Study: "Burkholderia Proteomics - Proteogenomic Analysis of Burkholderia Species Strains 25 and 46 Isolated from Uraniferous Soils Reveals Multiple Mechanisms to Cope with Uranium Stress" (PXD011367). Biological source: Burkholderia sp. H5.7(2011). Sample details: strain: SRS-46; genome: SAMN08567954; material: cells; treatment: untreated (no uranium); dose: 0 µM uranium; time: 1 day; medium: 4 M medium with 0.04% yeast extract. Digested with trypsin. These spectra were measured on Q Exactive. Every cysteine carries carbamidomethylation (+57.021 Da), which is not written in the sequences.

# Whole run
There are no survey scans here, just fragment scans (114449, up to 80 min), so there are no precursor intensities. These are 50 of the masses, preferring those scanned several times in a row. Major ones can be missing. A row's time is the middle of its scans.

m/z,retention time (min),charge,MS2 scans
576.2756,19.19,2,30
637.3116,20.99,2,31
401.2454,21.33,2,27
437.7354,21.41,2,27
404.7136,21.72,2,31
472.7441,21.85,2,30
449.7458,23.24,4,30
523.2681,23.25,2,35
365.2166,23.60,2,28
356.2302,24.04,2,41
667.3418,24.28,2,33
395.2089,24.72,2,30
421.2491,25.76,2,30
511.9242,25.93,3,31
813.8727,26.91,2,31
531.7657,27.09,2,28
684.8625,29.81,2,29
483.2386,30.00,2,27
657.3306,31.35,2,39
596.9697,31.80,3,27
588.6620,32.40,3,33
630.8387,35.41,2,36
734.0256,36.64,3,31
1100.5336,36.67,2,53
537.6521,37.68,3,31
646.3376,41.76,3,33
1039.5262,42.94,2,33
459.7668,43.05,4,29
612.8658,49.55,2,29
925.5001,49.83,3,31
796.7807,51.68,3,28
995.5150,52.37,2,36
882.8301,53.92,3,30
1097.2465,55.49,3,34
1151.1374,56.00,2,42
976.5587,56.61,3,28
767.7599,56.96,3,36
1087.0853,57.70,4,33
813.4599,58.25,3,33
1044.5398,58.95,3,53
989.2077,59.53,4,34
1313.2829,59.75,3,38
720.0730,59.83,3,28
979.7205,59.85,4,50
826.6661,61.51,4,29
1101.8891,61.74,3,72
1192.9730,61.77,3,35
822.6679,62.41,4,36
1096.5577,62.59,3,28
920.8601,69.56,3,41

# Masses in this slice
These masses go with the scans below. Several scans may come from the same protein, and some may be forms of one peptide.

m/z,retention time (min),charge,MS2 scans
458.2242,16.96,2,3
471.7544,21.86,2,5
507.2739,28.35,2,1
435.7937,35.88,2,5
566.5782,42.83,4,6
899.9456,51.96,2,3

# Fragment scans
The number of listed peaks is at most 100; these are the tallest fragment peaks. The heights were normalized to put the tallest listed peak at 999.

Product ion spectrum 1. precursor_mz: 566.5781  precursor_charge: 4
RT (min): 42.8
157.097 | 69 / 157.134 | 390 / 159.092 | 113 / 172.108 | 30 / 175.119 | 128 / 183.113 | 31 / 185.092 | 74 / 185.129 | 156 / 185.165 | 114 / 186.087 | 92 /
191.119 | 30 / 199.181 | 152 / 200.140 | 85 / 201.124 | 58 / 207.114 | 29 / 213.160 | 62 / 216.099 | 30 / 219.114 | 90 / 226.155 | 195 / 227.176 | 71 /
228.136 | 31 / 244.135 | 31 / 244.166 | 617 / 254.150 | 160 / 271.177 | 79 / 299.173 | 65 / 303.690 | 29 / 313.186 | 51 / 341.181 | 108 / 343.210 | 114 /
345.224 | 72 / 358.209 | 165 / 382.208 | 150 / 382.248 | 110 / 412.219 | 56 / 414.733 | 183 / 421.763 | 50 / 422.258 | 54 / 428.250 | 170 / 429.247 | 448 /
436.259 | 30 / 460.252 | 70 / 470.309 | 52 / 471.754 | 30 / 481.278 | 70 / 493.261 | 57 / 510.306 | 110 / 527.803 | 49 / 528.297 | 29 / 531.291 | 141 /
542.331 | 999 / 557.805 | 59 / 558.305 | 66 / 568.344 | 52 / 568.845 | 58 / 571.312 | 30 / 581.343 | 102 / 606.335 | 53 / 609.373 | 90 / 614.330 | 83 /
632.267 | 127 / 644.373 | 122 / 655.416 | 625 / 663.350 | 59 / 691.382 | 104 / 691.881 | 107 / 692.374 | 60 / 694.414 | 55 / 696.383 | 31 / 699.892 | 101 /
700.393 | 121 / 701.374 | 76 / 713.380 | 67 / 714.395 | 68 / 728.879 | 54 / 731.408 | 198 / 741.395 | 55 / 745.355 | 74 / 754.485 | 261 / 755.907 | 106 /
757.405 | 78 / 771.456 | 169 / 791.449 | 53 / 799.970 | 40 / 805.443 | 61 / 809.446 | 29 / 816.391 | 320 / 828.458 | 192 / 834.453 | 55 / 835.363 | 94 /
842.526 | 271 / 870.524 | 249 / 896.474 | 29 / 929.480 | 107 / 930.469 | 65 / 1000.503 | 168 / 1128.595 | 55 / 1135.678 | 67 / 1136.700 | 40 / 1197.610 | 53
Fragment matches: y2 +PK at 244.166, y3 +N at 358.209, y4 +A at 429.247, y5 +I at 542.331, y6 +I at 655.416, y7 +V at 754.485, y11 at 1135.678, y11^2+ at 568.344, y20^3+ at 731.408, b2 +AI at 185.129, b4 +KD at 428.250, b5 +W at 614.330, b6 +S at 701.374, b7 +D at 816.391, b8 +L at 929.480, b9 +A at 1000.503, b10 +K at 1128.595, b13^2+ +PGV at 691.382, y2-H2O at 226.155, y3-NH3 at 341.181, y4-NH3 at 412.219, a2 at 157.134, int(GV) at 157.097, int(VI-CO) at 185.165, int(AN) at 186.087, int(II-CO) at 199.181, int(AK) at 200.140, int(VI) at 213.160, int(II) at 227.176, int(VQ) at 228.136, int(PGV) at 254.150, int(IAN) at 299.173, int(PGVQ) at 382.208, int(KPGV) at 382.248, int(PGVQV) at 481.278, imm(W) at 159.092, y11^2+ isotope at 568.845, b13^2+ isotope at 691.881
Proposed sequence: AIKDWSDLAKPGVQVIIANPK
Match probability: 99%
Could also be: none
Protein: Thiosulfate transporter subunit (WT26_19240, A0A1B4PVI3, Burkholderia cepacia)

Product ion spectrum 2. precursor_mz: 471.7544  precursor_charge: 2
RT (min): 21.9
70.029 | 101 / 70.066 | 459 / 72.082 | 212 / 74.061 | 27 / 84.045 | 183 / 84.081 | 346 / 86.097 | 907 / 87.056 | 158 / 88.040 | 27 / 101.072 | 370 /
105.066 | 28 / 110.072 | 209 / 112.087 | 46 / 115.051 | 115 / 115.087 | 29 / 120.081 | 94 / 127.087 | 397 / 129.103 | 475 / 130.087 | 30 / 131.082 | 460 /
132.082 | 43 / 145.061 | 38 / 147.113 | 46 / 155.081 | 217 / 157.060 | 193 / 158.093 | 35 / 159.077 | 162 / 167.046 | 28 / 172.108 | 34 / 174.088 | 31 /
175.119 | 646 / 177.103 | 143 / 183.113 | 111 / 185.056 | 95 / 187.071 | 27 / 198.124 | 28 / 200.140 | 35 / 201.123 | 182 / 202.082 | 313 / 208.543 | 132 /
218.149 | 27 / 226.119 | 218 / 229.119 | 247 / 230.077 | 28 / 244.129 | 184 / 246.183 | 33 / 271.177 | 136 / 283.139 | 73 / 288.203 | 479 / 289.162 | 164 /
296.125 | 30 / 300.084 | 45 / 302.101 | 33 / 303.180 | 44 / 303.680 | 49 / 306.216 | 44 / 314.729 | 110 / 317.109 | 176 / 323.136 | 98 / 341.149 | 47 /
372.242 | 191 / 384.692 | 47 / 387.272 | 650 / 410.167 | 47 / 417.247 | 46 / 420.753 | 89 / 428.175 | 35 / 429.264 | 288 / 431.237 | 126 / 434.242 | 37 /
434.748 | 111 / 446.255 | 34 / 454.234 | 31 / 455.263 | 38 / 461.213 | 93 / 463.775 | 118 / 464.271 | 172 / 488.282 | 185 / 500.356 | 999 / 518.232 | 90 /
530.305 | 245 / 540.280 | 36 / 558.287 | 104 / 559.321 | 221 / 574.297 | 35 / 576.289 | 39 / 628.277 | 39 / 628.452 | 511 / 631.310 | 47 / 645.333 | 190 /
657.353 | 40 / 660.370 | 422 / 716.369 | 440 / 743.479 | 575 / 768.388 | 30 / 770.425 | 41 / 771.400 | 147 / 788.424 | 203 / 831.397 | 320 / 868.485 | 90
Fragment matches: y1 +R at 175.119, y2 +L at 288.203, y3 +E at 417.247, y4 +A at 488.282, y5 +A at 559.321, y6 +T at 660.370, y7 +Q at 788.424, b2 +GP at 155.081, b3 +Q at 283.139, b8 at 768.388, y1-NH3 at 158.093, y2-NH3 at 271.177, y7-H2O at 770.425, y7-NH3 at 771.400, y8-H2O^2+ at 434.242, a2 at 127.087, int(TAA-H2O) at 226.119, int(TAA) at 244.129, imm(P) at 70.066, imm(T) at 74.061, imm(E-H2O) at 84.045, imm(L/I) at 86.097, imm(Q) at 101.072, imm(R-NH3) at 112.087
Proposed sequence: GPQTAAELR
Match probability: 99%
Could also be: none
Protein: DUF480 domain-containing protein (CO711_36695, A0ABM6P8Q2, Burkholderia cepacia)

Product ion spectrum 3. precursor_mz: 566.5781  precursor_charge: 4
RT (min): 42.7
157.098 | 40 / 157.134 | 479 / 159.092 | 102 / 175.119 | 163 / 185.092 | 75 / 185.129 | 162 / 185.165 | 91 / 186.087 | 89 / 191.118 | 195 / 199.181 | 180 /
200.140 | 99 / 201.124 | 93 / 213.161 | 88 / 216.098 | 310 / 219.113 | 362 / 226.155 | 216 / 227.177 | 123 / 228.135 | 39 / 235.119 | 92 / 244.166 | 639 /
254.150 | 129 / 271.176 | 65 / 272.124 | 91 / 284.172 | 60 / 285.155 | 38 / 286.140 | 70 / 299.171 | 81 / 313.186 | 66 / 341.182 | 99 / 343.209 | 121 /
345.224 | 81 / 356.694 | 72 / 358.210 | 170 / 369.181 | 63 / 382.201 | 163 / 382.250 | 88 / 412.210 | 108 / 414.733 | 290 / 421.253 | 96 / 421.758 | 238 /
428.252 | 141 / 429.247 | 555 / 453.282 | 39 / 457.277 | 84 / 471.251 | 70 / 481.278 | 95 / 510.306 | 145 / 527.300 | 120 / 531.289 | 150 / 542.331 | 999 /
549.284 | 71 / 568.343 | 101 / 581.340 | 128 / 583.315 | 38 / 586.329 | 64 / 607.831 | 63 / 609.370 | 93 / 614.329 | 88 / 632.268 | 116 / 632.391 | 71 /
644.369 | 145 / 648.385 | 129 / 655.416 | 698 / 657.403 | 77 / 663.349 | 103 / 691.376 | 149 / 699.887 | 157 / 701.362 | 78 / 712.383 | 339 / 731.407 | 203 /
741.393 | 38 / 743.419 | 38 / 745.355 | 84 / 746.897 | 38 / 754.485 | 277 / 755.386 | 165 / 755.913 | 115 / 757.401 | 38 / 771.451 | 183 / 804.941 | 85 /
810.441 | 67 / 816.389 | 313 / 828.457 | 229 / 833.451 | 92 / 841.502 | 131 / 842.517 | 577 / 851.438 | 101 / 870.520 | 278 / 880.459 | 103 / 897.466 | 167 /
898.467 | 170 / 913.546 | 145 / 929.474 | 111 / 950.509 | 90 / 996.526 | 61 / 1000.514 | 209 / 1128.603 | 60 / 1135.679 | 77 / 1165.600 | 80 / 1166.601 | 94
Same precursor as scan 1 and at about the same time. The peaks in common include scan 1's y2, y3, y4, y5, y6, y7, y11 and y11^2+.
Fragment matches: y2 +PK at 244.166, y3 +N at 358.210, y4 +A at 429.247, y5 +I at 542.331, y6 +I at 655.416, y7 +V at 754.485, y11 at 1135.679, y11^2+ at 568.343, y12^2+ +K at 632.391, b2 +AI at 185.129, b4 +KD at 428.252, b5 +W at 614.329, b6 +S at 701.362, b7 +D at 816.389, b8 +L at 929.474, b9 +A at 1000.514, b10 +K at 1128.603, b13^2+ +PGV at 691.376, b15^2+ +QV at 804.941, y2-H2O at 226.155, y3-NH3 at 341.182, b14-NH3^2+ at 746.897, a2 at 157.134, int(PGV) at 254.150, int(GVQ) at 285.155, int(IAN) at 299.171, int(PGVQV) at 481.278, imm(W) at 159.092
Proposed sequence: AIKDWSDLAKPGVQVIIANPK
Match probability: 99%
Could also be: none
Protein: Thiosulfate transporter subunit (WT26_19240, A0A1B4PVI3, Burkholderia cepacia)
Looks chimeric with: TNVPHIFAIGDVVGQPM(ox)LAHK (4+, m/z 565.81): b2 at 216.098, y2 at 284.172, y6 at 712.383, y8 at 897.466, y9 at 996.526, b11 at 1165.600

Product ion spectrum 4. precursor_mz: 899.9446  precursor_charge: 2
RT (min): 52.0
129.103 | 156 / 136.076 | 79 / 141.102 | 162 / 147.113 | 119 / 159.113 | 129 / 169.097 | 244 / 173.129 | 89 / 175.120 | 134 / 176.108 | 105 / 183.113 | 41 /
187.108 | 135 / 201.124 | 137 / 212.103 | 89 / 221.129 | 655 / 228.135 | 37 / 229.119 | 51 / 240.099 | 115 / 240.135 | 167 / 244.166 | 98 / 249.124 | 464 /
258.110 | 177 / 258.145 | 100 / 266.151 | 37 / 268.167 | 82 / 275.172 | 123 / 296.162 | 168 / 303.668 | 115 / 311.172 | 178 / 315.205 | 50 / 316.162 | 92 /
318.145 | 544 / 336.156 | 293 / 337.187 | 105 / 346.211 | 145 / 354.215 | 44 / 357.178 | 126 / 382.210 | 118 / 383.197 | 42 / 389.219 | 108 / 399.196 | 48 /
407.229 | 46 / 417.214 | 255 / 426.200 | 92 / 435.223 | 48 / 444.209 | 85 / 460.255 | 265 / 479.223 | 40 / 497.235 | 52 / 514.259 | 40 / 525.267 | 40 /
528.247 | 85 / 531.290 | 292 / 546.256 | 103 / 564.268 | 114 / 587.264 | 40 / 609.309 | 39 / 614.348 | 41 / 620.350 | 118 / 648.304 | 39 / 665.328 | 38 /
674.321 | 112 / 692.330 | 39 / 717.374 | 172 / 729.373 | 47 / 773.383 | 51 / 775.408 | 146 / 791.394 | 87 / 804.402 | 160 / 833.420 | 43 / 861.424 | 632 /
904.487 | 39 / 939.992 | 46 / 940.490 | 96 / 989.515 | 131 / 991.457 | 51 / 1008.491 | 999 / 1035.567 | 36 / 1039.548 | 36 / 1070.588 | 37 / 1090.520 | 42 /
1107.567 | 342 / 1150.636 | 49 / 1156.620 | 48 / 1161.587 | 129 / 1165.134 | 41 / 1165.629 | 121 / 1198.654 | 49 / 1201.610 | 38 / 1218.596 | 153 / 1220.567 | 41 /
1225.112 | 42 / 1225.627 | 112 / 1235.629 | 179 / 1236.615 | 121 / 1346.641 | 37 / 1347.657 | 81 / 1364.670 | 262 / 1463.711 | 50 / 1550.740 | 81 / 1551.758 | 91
Fragment matches: y1 +K at 147.113, y2 +Q at 275.172, y3 +A at 346.211, y4 +N at 460.255, y5 +A at 531.290, y6 +W at 717.374, y7 +S at 804.402, y8 +G at 861.424, y9 +F at 1008.491, y10 +V at 1107.567, y11 +Q at 1235.629, y12 +E at 1364.670, y13 +V at 1463.711, y14 +S at 1550.740, b2 +TF at 249.124, b3 +S at 336.156, b4 +V at 435.223, b5 +E at 564.268, b6 +Q at 692.330, b7 +V at 791.394, y1-H2O at 129.103, y2-NH3 at 258.145, y5-NH3 at 514.259, y9-NH3 at 991.457, y10-NH3 at 1090.520, y11-NH3 at 1218.596, y11-H2O^2+ at 609.309, y12-H2O at 1346.641, y12-NH3 at 1347.657, b3-H2O at 318.145, b4-H2O at 417.214, b5-H2O at 546.256, b6-H2O at 674.321, b7-H2O at 773.383, a2 at 221.129, a4 at 407.229, int(SV-CO) at 159.113, int(SV-H2O) at 169.097, int(SV) at 187.108, int(VE-CO) at 201.124, int(QV) at 228.135, int(VE) at 229.119, int(EQ-H2O) at 240.099, int(EQ) at 258.110, int(VEQ) at 357.178, int(SVEQ) at 444.209
Proposed sequence: TFSVEQVFGSWANAQK
Match probability: 99%
Could also be: none
Protein: Thiosulfate transporter subunit (WT26_19240, A0A1B4PVI3, Burkholderia cepacia)

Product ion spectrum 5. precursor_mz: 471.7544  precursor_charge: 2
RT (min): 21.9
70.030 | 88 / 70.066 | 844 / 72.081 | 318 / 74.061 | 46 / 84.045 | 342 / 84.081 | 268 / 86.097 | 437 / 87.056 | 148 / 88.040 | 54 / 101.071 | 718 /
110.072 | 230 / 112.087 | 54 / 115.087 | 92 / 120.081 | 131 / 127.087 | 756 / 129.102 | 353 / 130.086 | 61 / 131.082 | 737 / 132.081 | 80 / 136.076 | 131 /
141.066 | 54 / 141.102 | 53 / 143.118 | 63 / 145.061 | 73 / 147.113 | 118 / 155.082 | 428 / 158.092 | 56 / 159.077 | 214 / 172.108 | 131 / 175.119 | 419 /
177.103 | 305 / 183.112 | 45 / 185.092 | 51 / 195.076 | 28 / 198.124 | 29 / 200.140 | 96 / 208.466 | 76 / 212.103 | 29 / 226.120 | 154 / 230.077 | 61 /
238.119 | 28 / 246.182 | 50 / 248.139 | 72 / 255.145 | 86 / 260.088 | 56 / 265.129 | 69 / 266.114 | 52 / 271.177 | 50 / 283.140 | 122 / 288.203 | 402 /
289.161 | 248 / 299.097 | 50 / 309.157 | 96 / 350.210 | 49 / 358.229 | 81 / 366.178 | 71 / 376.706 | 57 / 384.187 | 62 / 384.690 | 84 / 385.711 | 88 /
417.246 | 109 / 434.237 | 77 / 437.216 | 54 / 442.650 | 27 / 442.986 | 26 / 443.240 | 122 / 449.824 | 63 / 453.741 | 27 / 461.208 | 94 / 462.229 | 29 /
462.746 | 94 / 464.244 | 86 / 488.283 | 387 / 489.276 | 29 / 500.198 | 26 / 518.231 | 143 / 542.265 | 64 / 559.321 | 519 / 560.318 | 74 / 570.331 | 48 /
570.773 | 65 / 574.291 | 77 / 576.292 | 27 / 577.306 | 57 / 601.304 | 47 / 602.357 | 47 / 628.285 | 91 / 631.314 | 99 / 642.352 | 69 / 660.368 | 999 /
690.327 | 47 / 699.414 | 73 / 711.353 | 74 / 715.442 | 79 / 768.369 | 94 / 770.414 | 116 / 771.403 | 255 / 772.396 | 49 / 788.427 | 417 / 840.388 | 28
Same precursor as scan 2 and at about the same time. Recurring here: that scan's b3, y1, y2, y3, y4, y5, y6 and y7.
Fragment matches: y1 +R at 175.119, y2 +L at 288.203, y3 +E at 417.246, y4 +A at 488.283, y5 +A at 559.321, y6 +T at 660.368, y7 +Q at 788.427, y8^2+ +P at 443.240, b2 +GP at 155.082, b3 +Q at 283.140, b4 +T at 384.187, y1-NH3 at 158.092, y2-NH3 at 271.177, y6-H2O at 642.352, y7-H2O at 770.414, y7-NH3 at 771.403, y7-H2O^2+ at 385.711, y8-H2O^2+ at 434.237, b3-H2O at 265.129, b3-NH3 at 266.114, b4-H2O at 366.178, b5-H2O at 437.216, a2 at 127.087, a3 at 255.145, precursor-H2O^2+ at 462.746, int(PQ-CO) at 198.124, int(PQ) at 226.120, imm(P) at 70.066, imm(T) at 74.061, imm(E-H2O) at 84.045, imm(L/I) at 86.097, imm(Q) at 101.071, imm(R-NH3) at 112.087
Proposed sequence: GPQTAAELR
Match probability: 99%
Could also be: none
Protein: DUF480 domain-containing protein (CO711_36695, A0ABM6P8Q2, Burkholderia cepacia)

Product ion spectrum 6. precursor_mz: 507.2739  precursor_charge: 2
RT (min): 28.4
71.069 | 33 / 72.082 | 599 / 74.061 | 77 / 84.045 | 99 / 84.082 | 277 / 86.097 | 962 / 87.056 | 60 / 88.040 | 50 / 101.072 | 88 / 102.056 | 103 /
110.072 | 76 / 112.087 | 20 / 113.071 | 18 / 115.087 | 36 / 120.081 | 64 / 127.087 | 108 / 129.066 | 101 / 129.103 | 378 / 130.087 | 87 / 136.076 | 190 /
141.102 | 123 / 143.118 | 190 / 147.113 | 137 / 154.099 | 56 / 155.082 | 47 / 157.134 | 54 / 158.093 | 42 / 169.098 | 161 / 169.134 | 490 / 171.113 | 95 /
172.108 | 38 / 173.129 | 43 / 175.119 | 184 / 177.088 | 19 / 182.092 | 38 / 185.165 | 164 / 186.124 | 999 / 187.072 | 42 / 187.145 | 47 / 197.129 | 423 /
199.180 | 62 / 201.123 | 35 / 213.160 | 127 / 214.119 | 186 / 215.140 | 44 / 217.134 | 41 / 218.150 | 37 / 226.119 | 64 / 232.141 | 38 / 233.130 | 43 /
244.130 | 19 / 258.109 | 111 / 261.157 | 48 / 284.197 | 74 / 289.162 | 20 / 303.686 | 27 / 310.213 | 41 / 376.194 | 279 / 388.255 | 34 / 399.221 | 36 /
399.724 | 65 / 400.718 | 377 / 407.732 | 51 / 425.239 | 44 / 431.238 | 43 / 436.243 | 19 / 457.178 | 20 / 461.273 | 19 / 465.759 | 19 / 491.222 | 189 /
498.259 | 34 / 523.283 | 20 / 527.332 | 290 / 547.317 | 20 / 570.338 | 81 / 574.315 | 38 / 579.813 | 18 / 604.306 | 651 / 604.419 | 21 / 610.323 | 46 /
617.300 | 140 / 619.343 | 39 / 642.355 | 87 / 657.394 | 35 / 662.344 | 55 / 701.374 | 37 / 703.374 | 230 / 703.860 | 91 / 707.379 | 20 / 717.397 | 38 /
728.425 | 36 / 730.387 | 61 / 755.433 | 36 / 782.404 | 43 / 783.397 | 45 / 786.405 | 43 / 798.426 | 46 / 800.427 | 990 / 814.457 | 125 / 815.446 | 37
Fragment matches: y1 +R at 175.119, y2 +G at 232.141, y3 +G at 289.162, y4 +S at 376.194, y5 +D at 491.222, y6 +L at 604.306, y7 +V at 703.374, y8 +P at 800.427, y8^2+ at 400.718, b2 +NV at 214.119, b8 at 782.404, y1-NH3 at 158.093, y8-NH3 at 783.397, b7-H2O at 707.379, a1 at 87.056, a2 at 186.124, int(VP-CO) at 169.134, int(VL-CO) at 185.165, int(VP) at 197.129, int(VL) at 213.160, int(PVL) at 310.213, int(PVLD) at 425.239, imm(V) at 72.082, imm(L/I) at 86.097, imm(D) at 88.040, imm(R-NH3) at 112.087
Proposed sequence: NVPVLDSGGR
Match probability: 99%
Could also be: none
Protein: Thiosulfate transporter subunit (WT26_19240, A0A1B4PVI3, Burkholderia cepacia)

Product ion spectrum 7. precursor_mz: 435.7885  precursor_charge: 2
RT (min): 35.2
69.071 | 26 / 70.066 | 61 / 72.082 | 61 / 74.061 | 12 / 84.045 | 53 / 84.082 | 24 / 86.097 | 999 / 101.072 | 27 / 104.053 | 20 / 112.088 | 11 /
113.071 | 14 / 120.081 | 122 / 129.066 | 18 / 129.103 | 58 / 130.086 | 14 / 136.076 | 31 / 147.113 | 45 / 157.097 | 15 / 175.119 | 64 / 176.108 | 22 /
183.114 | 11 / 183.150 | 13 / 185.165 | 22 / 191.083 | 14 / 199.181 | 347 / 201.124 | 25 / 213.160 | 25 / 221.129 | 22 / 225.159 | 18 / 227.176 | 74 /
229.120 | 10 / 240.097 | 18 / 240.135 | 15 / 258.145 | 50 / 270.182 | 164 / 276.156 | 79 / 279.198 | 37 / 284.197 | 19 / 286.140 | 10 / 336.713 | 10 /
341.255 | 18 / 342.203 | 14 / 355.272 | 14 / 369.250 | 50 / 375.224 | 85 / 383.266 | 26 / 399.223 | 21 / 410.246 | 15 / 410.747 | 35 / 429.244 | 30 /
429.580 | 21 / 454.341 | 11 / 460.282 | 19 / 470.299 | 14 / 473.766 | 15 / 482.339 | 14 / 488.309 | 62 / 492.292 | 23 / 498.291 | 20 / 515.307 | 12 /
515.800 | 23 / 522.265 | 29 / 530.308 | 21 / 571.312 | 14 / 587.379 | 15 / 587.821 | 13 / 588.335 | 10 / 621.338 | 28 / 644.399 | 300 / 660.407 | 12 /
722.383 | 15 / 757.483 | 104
Fragment matches: y1 +K at 147.113, y2 +E at 276.156, y3 +V at 375.224, y4 +L at 488.309, y5 +V at 587.379, y6 +G at 644.399, y7 +L at 757.483, b2 +IL at 227.176, b3 +G at 284.197, b4 +V at 383.266, y1-H2O at 129.103, y1-NH3 at 130.086, y2-H2O at 258.145, y4-H2O at 470.299, a2 at 199.181, a4 at 355.272, int(GV) at 157.097, int(VL-CO) at 185.165, int(VE-CO) at 201.124, int(VL) at 213.160, int(VE) at 229.120, int(LGV) at 270.182, int(LVE) at 342.203, int(GVLV) at 369.250, imm(V) at 72.082, imm(E-H2O) at 84.045, imm(K-NH3) at 84.082, imm(L/I) at 86.097
Proposed sequence: ILGVLVEK
Match probability: 98%
Could also be: none
Protein: DUF480 domain-containing protein (CO711_36695, A0ABM6P8Q2, Burkholderia cepacia)

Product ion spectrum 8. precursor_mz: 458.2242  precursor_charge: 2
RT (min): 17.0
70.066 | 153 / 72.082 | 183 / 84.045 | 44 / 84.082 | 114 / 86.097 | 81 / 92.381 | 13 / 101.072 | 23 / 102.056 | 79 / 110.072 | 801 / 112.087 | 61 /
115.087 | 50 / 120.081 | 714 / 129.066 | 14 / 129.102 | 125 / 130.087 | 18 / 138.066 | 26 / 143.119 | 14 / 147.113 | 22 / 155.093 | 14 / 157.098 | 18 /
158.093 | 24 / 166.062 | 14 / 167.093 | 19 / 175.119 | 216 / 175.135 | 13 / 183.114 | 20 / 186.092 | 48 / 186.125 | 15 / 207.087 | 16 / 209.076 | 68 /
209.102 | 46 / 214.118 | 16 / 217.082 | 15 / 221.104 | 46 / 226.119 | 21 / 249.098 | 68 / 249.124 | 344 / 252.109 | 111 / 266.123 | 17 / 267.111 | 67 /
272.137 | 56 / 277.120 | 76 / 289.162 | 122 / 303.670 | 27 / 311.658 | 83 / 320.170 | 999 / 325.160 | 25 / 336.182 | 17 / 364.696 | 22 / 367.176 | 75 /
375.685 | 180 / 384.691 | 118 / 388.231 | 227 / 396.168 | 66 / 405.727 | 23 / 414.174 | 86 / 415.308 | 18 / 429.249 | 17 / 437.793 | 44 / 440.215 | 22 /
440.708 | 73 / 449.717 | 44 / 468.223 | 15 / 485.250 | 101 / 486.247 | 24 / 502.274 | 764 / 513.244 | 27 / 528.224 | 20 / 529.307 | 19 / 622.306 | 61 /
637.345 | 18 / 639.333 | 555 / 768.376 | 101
Fragment matches: y1 +R at 175.119, y2 +N at 289.162, y3 +V at 388.231, y4 +N at 502.274, y5 +H at 639.333, y5^2+ at 320.170, y6 +E at 768.376, y6^2+ at 384.691, b2 +FE at 277.120, b3 +H at 414.174, b4 +N at 528.224, y1-NH3 at 158.093, y2-NH3 at 272.137, y4-NH3 at 485.250, y5-NH3 at 622.306, y5-NH3^2+ at 311.658, y6-H2O^2+ at 375.685, b3-H2O at 396.168, a2 at 249.124, precursor-NH3^2+ at 449.717, int(NV-CO) at 186.125, int(NV) at 214.118, int(EH-H2O) at 249.098, int(HN) at 252.109, int(EH) at 267.111, imm(V) at 72.082, imm(E-H2O) at 84.045, imm(E) at 102.056, imm(H) at 110.072, imm(R-NH3) at 112.087, imm(F) at 120.081
Proposed sequence: FEHNVNR
Match probability: 99%
Could also be: none
Protein: DUF480 domain-containing protein (CO711_36695, A0ABM6P8Q2, Burkholderia cepacia)

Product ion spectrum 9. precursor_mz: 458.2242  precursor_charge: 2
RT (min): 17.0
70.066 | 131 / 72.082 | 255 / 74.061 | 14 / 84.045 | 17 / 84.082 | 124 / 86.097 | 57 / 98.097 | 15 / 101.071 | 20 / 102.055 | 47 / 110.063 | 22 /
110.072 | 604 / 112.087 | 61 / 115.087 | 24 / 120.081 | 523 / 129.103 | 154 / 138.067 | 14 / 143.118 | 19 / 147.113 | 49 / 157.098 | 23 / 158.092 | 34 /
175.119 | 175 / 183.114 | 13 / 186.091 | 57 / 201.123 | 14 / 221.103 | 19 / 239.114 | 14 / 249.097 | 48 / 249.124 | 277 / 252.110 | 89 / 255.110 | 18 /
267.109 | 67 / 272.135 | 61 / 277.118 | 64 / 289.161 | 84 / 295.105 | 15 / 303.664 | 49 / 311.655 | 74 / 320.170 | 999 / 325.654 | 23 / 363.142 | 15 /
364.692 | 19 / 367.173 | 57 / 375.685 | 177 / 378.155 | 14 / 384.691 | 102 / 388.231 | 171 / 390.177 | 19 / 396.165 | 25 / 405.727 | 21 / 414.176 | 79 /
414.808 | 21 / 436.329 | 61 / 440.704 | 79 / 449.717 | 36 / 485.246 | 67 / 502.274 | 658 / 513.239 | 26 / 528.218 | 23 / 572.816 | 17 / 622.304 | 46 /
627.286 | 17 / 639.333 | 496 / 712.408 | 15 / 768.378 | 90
The same precursor as scan 8 and at about the same time. Shared peaks include scan 8's y1, y2, y3, y4, y5, y5^2+, y6 and y6^2+.
Fragment matches: y1 +R at 175.119, y2 +N at 289.161, y3 +V at 388.231, y4 +N at 502.274, y5 +H at 639.333, y5^2+ at 320.170, y6 +E at 768.378, y6^2+ at 384.691, b2 +FE at 277.118, b3 +H at 414.176, b4 +N at 528.218, b5 +V at 627.286, y1-NH3 at 158.092, y2-NH3 at 272.135, y4-NH3 at 485.246, y5-NH3 at 622.304, y5-NH3^2+ at 311.655, y6-H2O^2+ at 375.685, b3-H2O at 396.165, a2 at 249.124, precursor-NH3^2+ at 449.717, int(EH-CO) at 239.114, int(EH-H2O) at 249.097, int(HN) at 252.110, int(EH) at 267.109, imm(V) at 72.082, imm(E-H2O) at 84.045, imm(E) at 102.055, imm(H) at 110.072, imm(R-NH3) at 112.087, imm(F) at 120.081
Proposed sequence: FEHNVNR
Match probability: 99%
Could also be: none
Protein: DUF480 domain-containing protein (CO711_36695, A0ABM6P8Q2, Burkholderia cepacia)

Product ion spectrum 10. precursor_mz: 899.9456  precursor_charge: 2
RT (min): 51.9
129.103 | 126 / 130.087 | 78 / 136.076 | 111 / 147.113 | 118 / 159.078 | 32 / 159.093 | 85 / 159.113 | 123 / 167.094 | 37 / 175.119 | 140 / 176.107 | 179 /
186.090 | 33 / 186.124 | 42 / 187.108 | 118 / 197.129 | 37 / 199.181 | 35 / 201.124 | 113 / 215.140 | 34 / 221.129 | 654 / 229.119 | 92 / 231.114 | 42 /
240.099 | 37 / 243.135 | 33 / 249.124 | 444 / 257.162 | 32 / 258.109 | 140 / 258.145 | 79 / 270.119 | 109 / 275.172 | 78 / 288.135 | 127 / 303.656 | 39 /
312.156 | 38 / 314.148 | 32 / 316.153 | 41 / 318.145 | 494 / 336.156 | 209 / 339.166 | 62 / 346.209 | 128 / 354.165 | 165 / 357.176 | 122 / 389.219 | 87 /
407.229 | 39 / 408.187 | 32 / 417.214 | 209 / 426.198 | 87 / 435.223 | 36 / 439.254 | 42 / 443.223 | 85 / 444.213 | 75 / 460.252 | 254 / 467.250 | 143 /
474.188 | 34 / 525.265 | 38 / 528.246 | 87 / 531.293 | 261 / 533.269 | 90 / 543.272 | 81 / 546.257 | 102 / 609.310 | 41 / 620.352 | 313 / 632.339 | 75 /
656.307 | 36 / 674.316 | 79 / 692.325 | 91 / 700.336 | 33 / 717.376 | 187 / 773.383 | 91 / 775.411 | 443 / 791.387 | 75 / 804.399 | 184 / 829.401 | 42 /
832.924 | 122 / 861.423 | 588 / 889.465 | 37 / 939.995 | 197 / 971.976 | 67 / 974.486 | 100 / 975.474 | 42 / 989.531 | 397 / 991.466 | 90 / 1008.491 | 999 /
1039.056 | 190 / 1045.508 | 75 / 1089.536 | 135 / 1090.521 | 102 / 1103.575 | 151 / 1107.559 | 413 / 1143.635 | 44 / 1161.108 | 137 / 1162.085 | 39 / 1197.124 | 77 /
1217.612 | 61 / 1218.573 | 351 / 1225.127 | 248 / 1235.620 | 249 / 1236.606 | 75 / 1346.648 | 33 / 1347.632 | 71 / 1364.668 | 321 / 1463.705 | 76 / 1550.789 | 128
Same precursor as scan 4 and at about the same time. The peaks in common include that scan's y4, y5, y7, y8, y9, y10, y11 and y12.
Fragment matches: y1 +K at 147.113, y2 +Q at 275.172, y3 +A at 346.209, y4 +N at 460.252, y5 +A at 531.293, y7 +SW at 804.399, y8 +G at 861.423, y9 +F at 1008.491, y10 +V at 1107.559, y11 +Q at 1235.620, y12 +E at 1364.668, b2 +TF at 249.124, b3 +S at 336.156, b4 +V at 435.223, b6 +EQ at 692.325, b7 +V at 791.387, y1-H2O at 129.103, y1-NH3 at 130.087, y2-H2O at 257.162, y2-NH3 at 258.145, y4-NH3 at 443.223, y6-NH3 at 700.336, y9-NH3 at 991.466, y11-H2O at 1217.612, y11-H2O^2+ at 609.310, y12-H2O at 1346.648, y12-NH3 at 1347.632, b2-H2O at 231.114, b3-H2O at 318.145, b4-H2O at 417.214, b5-H2O at 546.257, b6-H2O at 674.316, b7-H2O at 773.383, a2 at 221.129, a4 at 407.229, int(SV-CO) at 159.113, int(SV) at 187.108, int(VE-CO) at 201.124, int(VE) at 229.119, int(EQ-H2O) at 240.099, int(EQ) at 258.109, int(NAQ) at 314.148, int(SVE) at 316.153, int(VEQ-H2O) at 339.166, int(VEQ) at 357.176, int(SVEQ) at 444.213, imm(W) at 159.093
Proposed sequence: TFSVEQVFGSWANAQK
Match probability: 99%
Could also be: none
Protein: Thiosulfate transporter subunit (WT26_19240, A0A1B4PVI3, Burkholderia cepacia)

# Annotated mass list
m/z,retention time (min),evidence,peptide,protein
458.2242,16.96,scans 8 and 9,FEHNVNR,DUF480 domain-containing protein (A0ABM6P8Q2)
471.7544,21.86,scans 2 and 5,GPQTAAELR,DUF480 domain-containing protein (A0ABM6P8Q2)
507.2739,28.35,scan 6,NVPVLDSGGR,Thiosulfate transporter subunit (A0A1B4PVI3)
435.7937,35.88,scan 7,ILGVLVEK,DUF480 domain-containing protein (A0ABM6P8Q2)
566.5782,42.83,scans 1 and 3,AIKDWSDLAKPGVQVIIANPK,Thiosulfate transporter subunit (A0A1B4PVI3)
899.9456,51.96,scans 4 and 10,TFSVEQVFGSWANAQK,Thiosulfate transporter subunit (A0A1B4PVI3)

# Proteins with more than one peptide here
- Scans 1, 3, 4, 6 and 10: 3 peptides of Thiosulfate transporter subunit (WT26_19240, A0A1B4PVI3, Burkholderia cepacia). These scans cover residues 137-157, 193-202 and 308-323 of its 340 residues.
- Scans 2, 5, 7, 8 and 9: 3 peptides of DUF480 domain-containing protein (CO711_36695, A0ABM6P8Q2, Burkholderia cepacia). These scans cover residues 23-30, 90-96 and 115-123 of its 235 residues.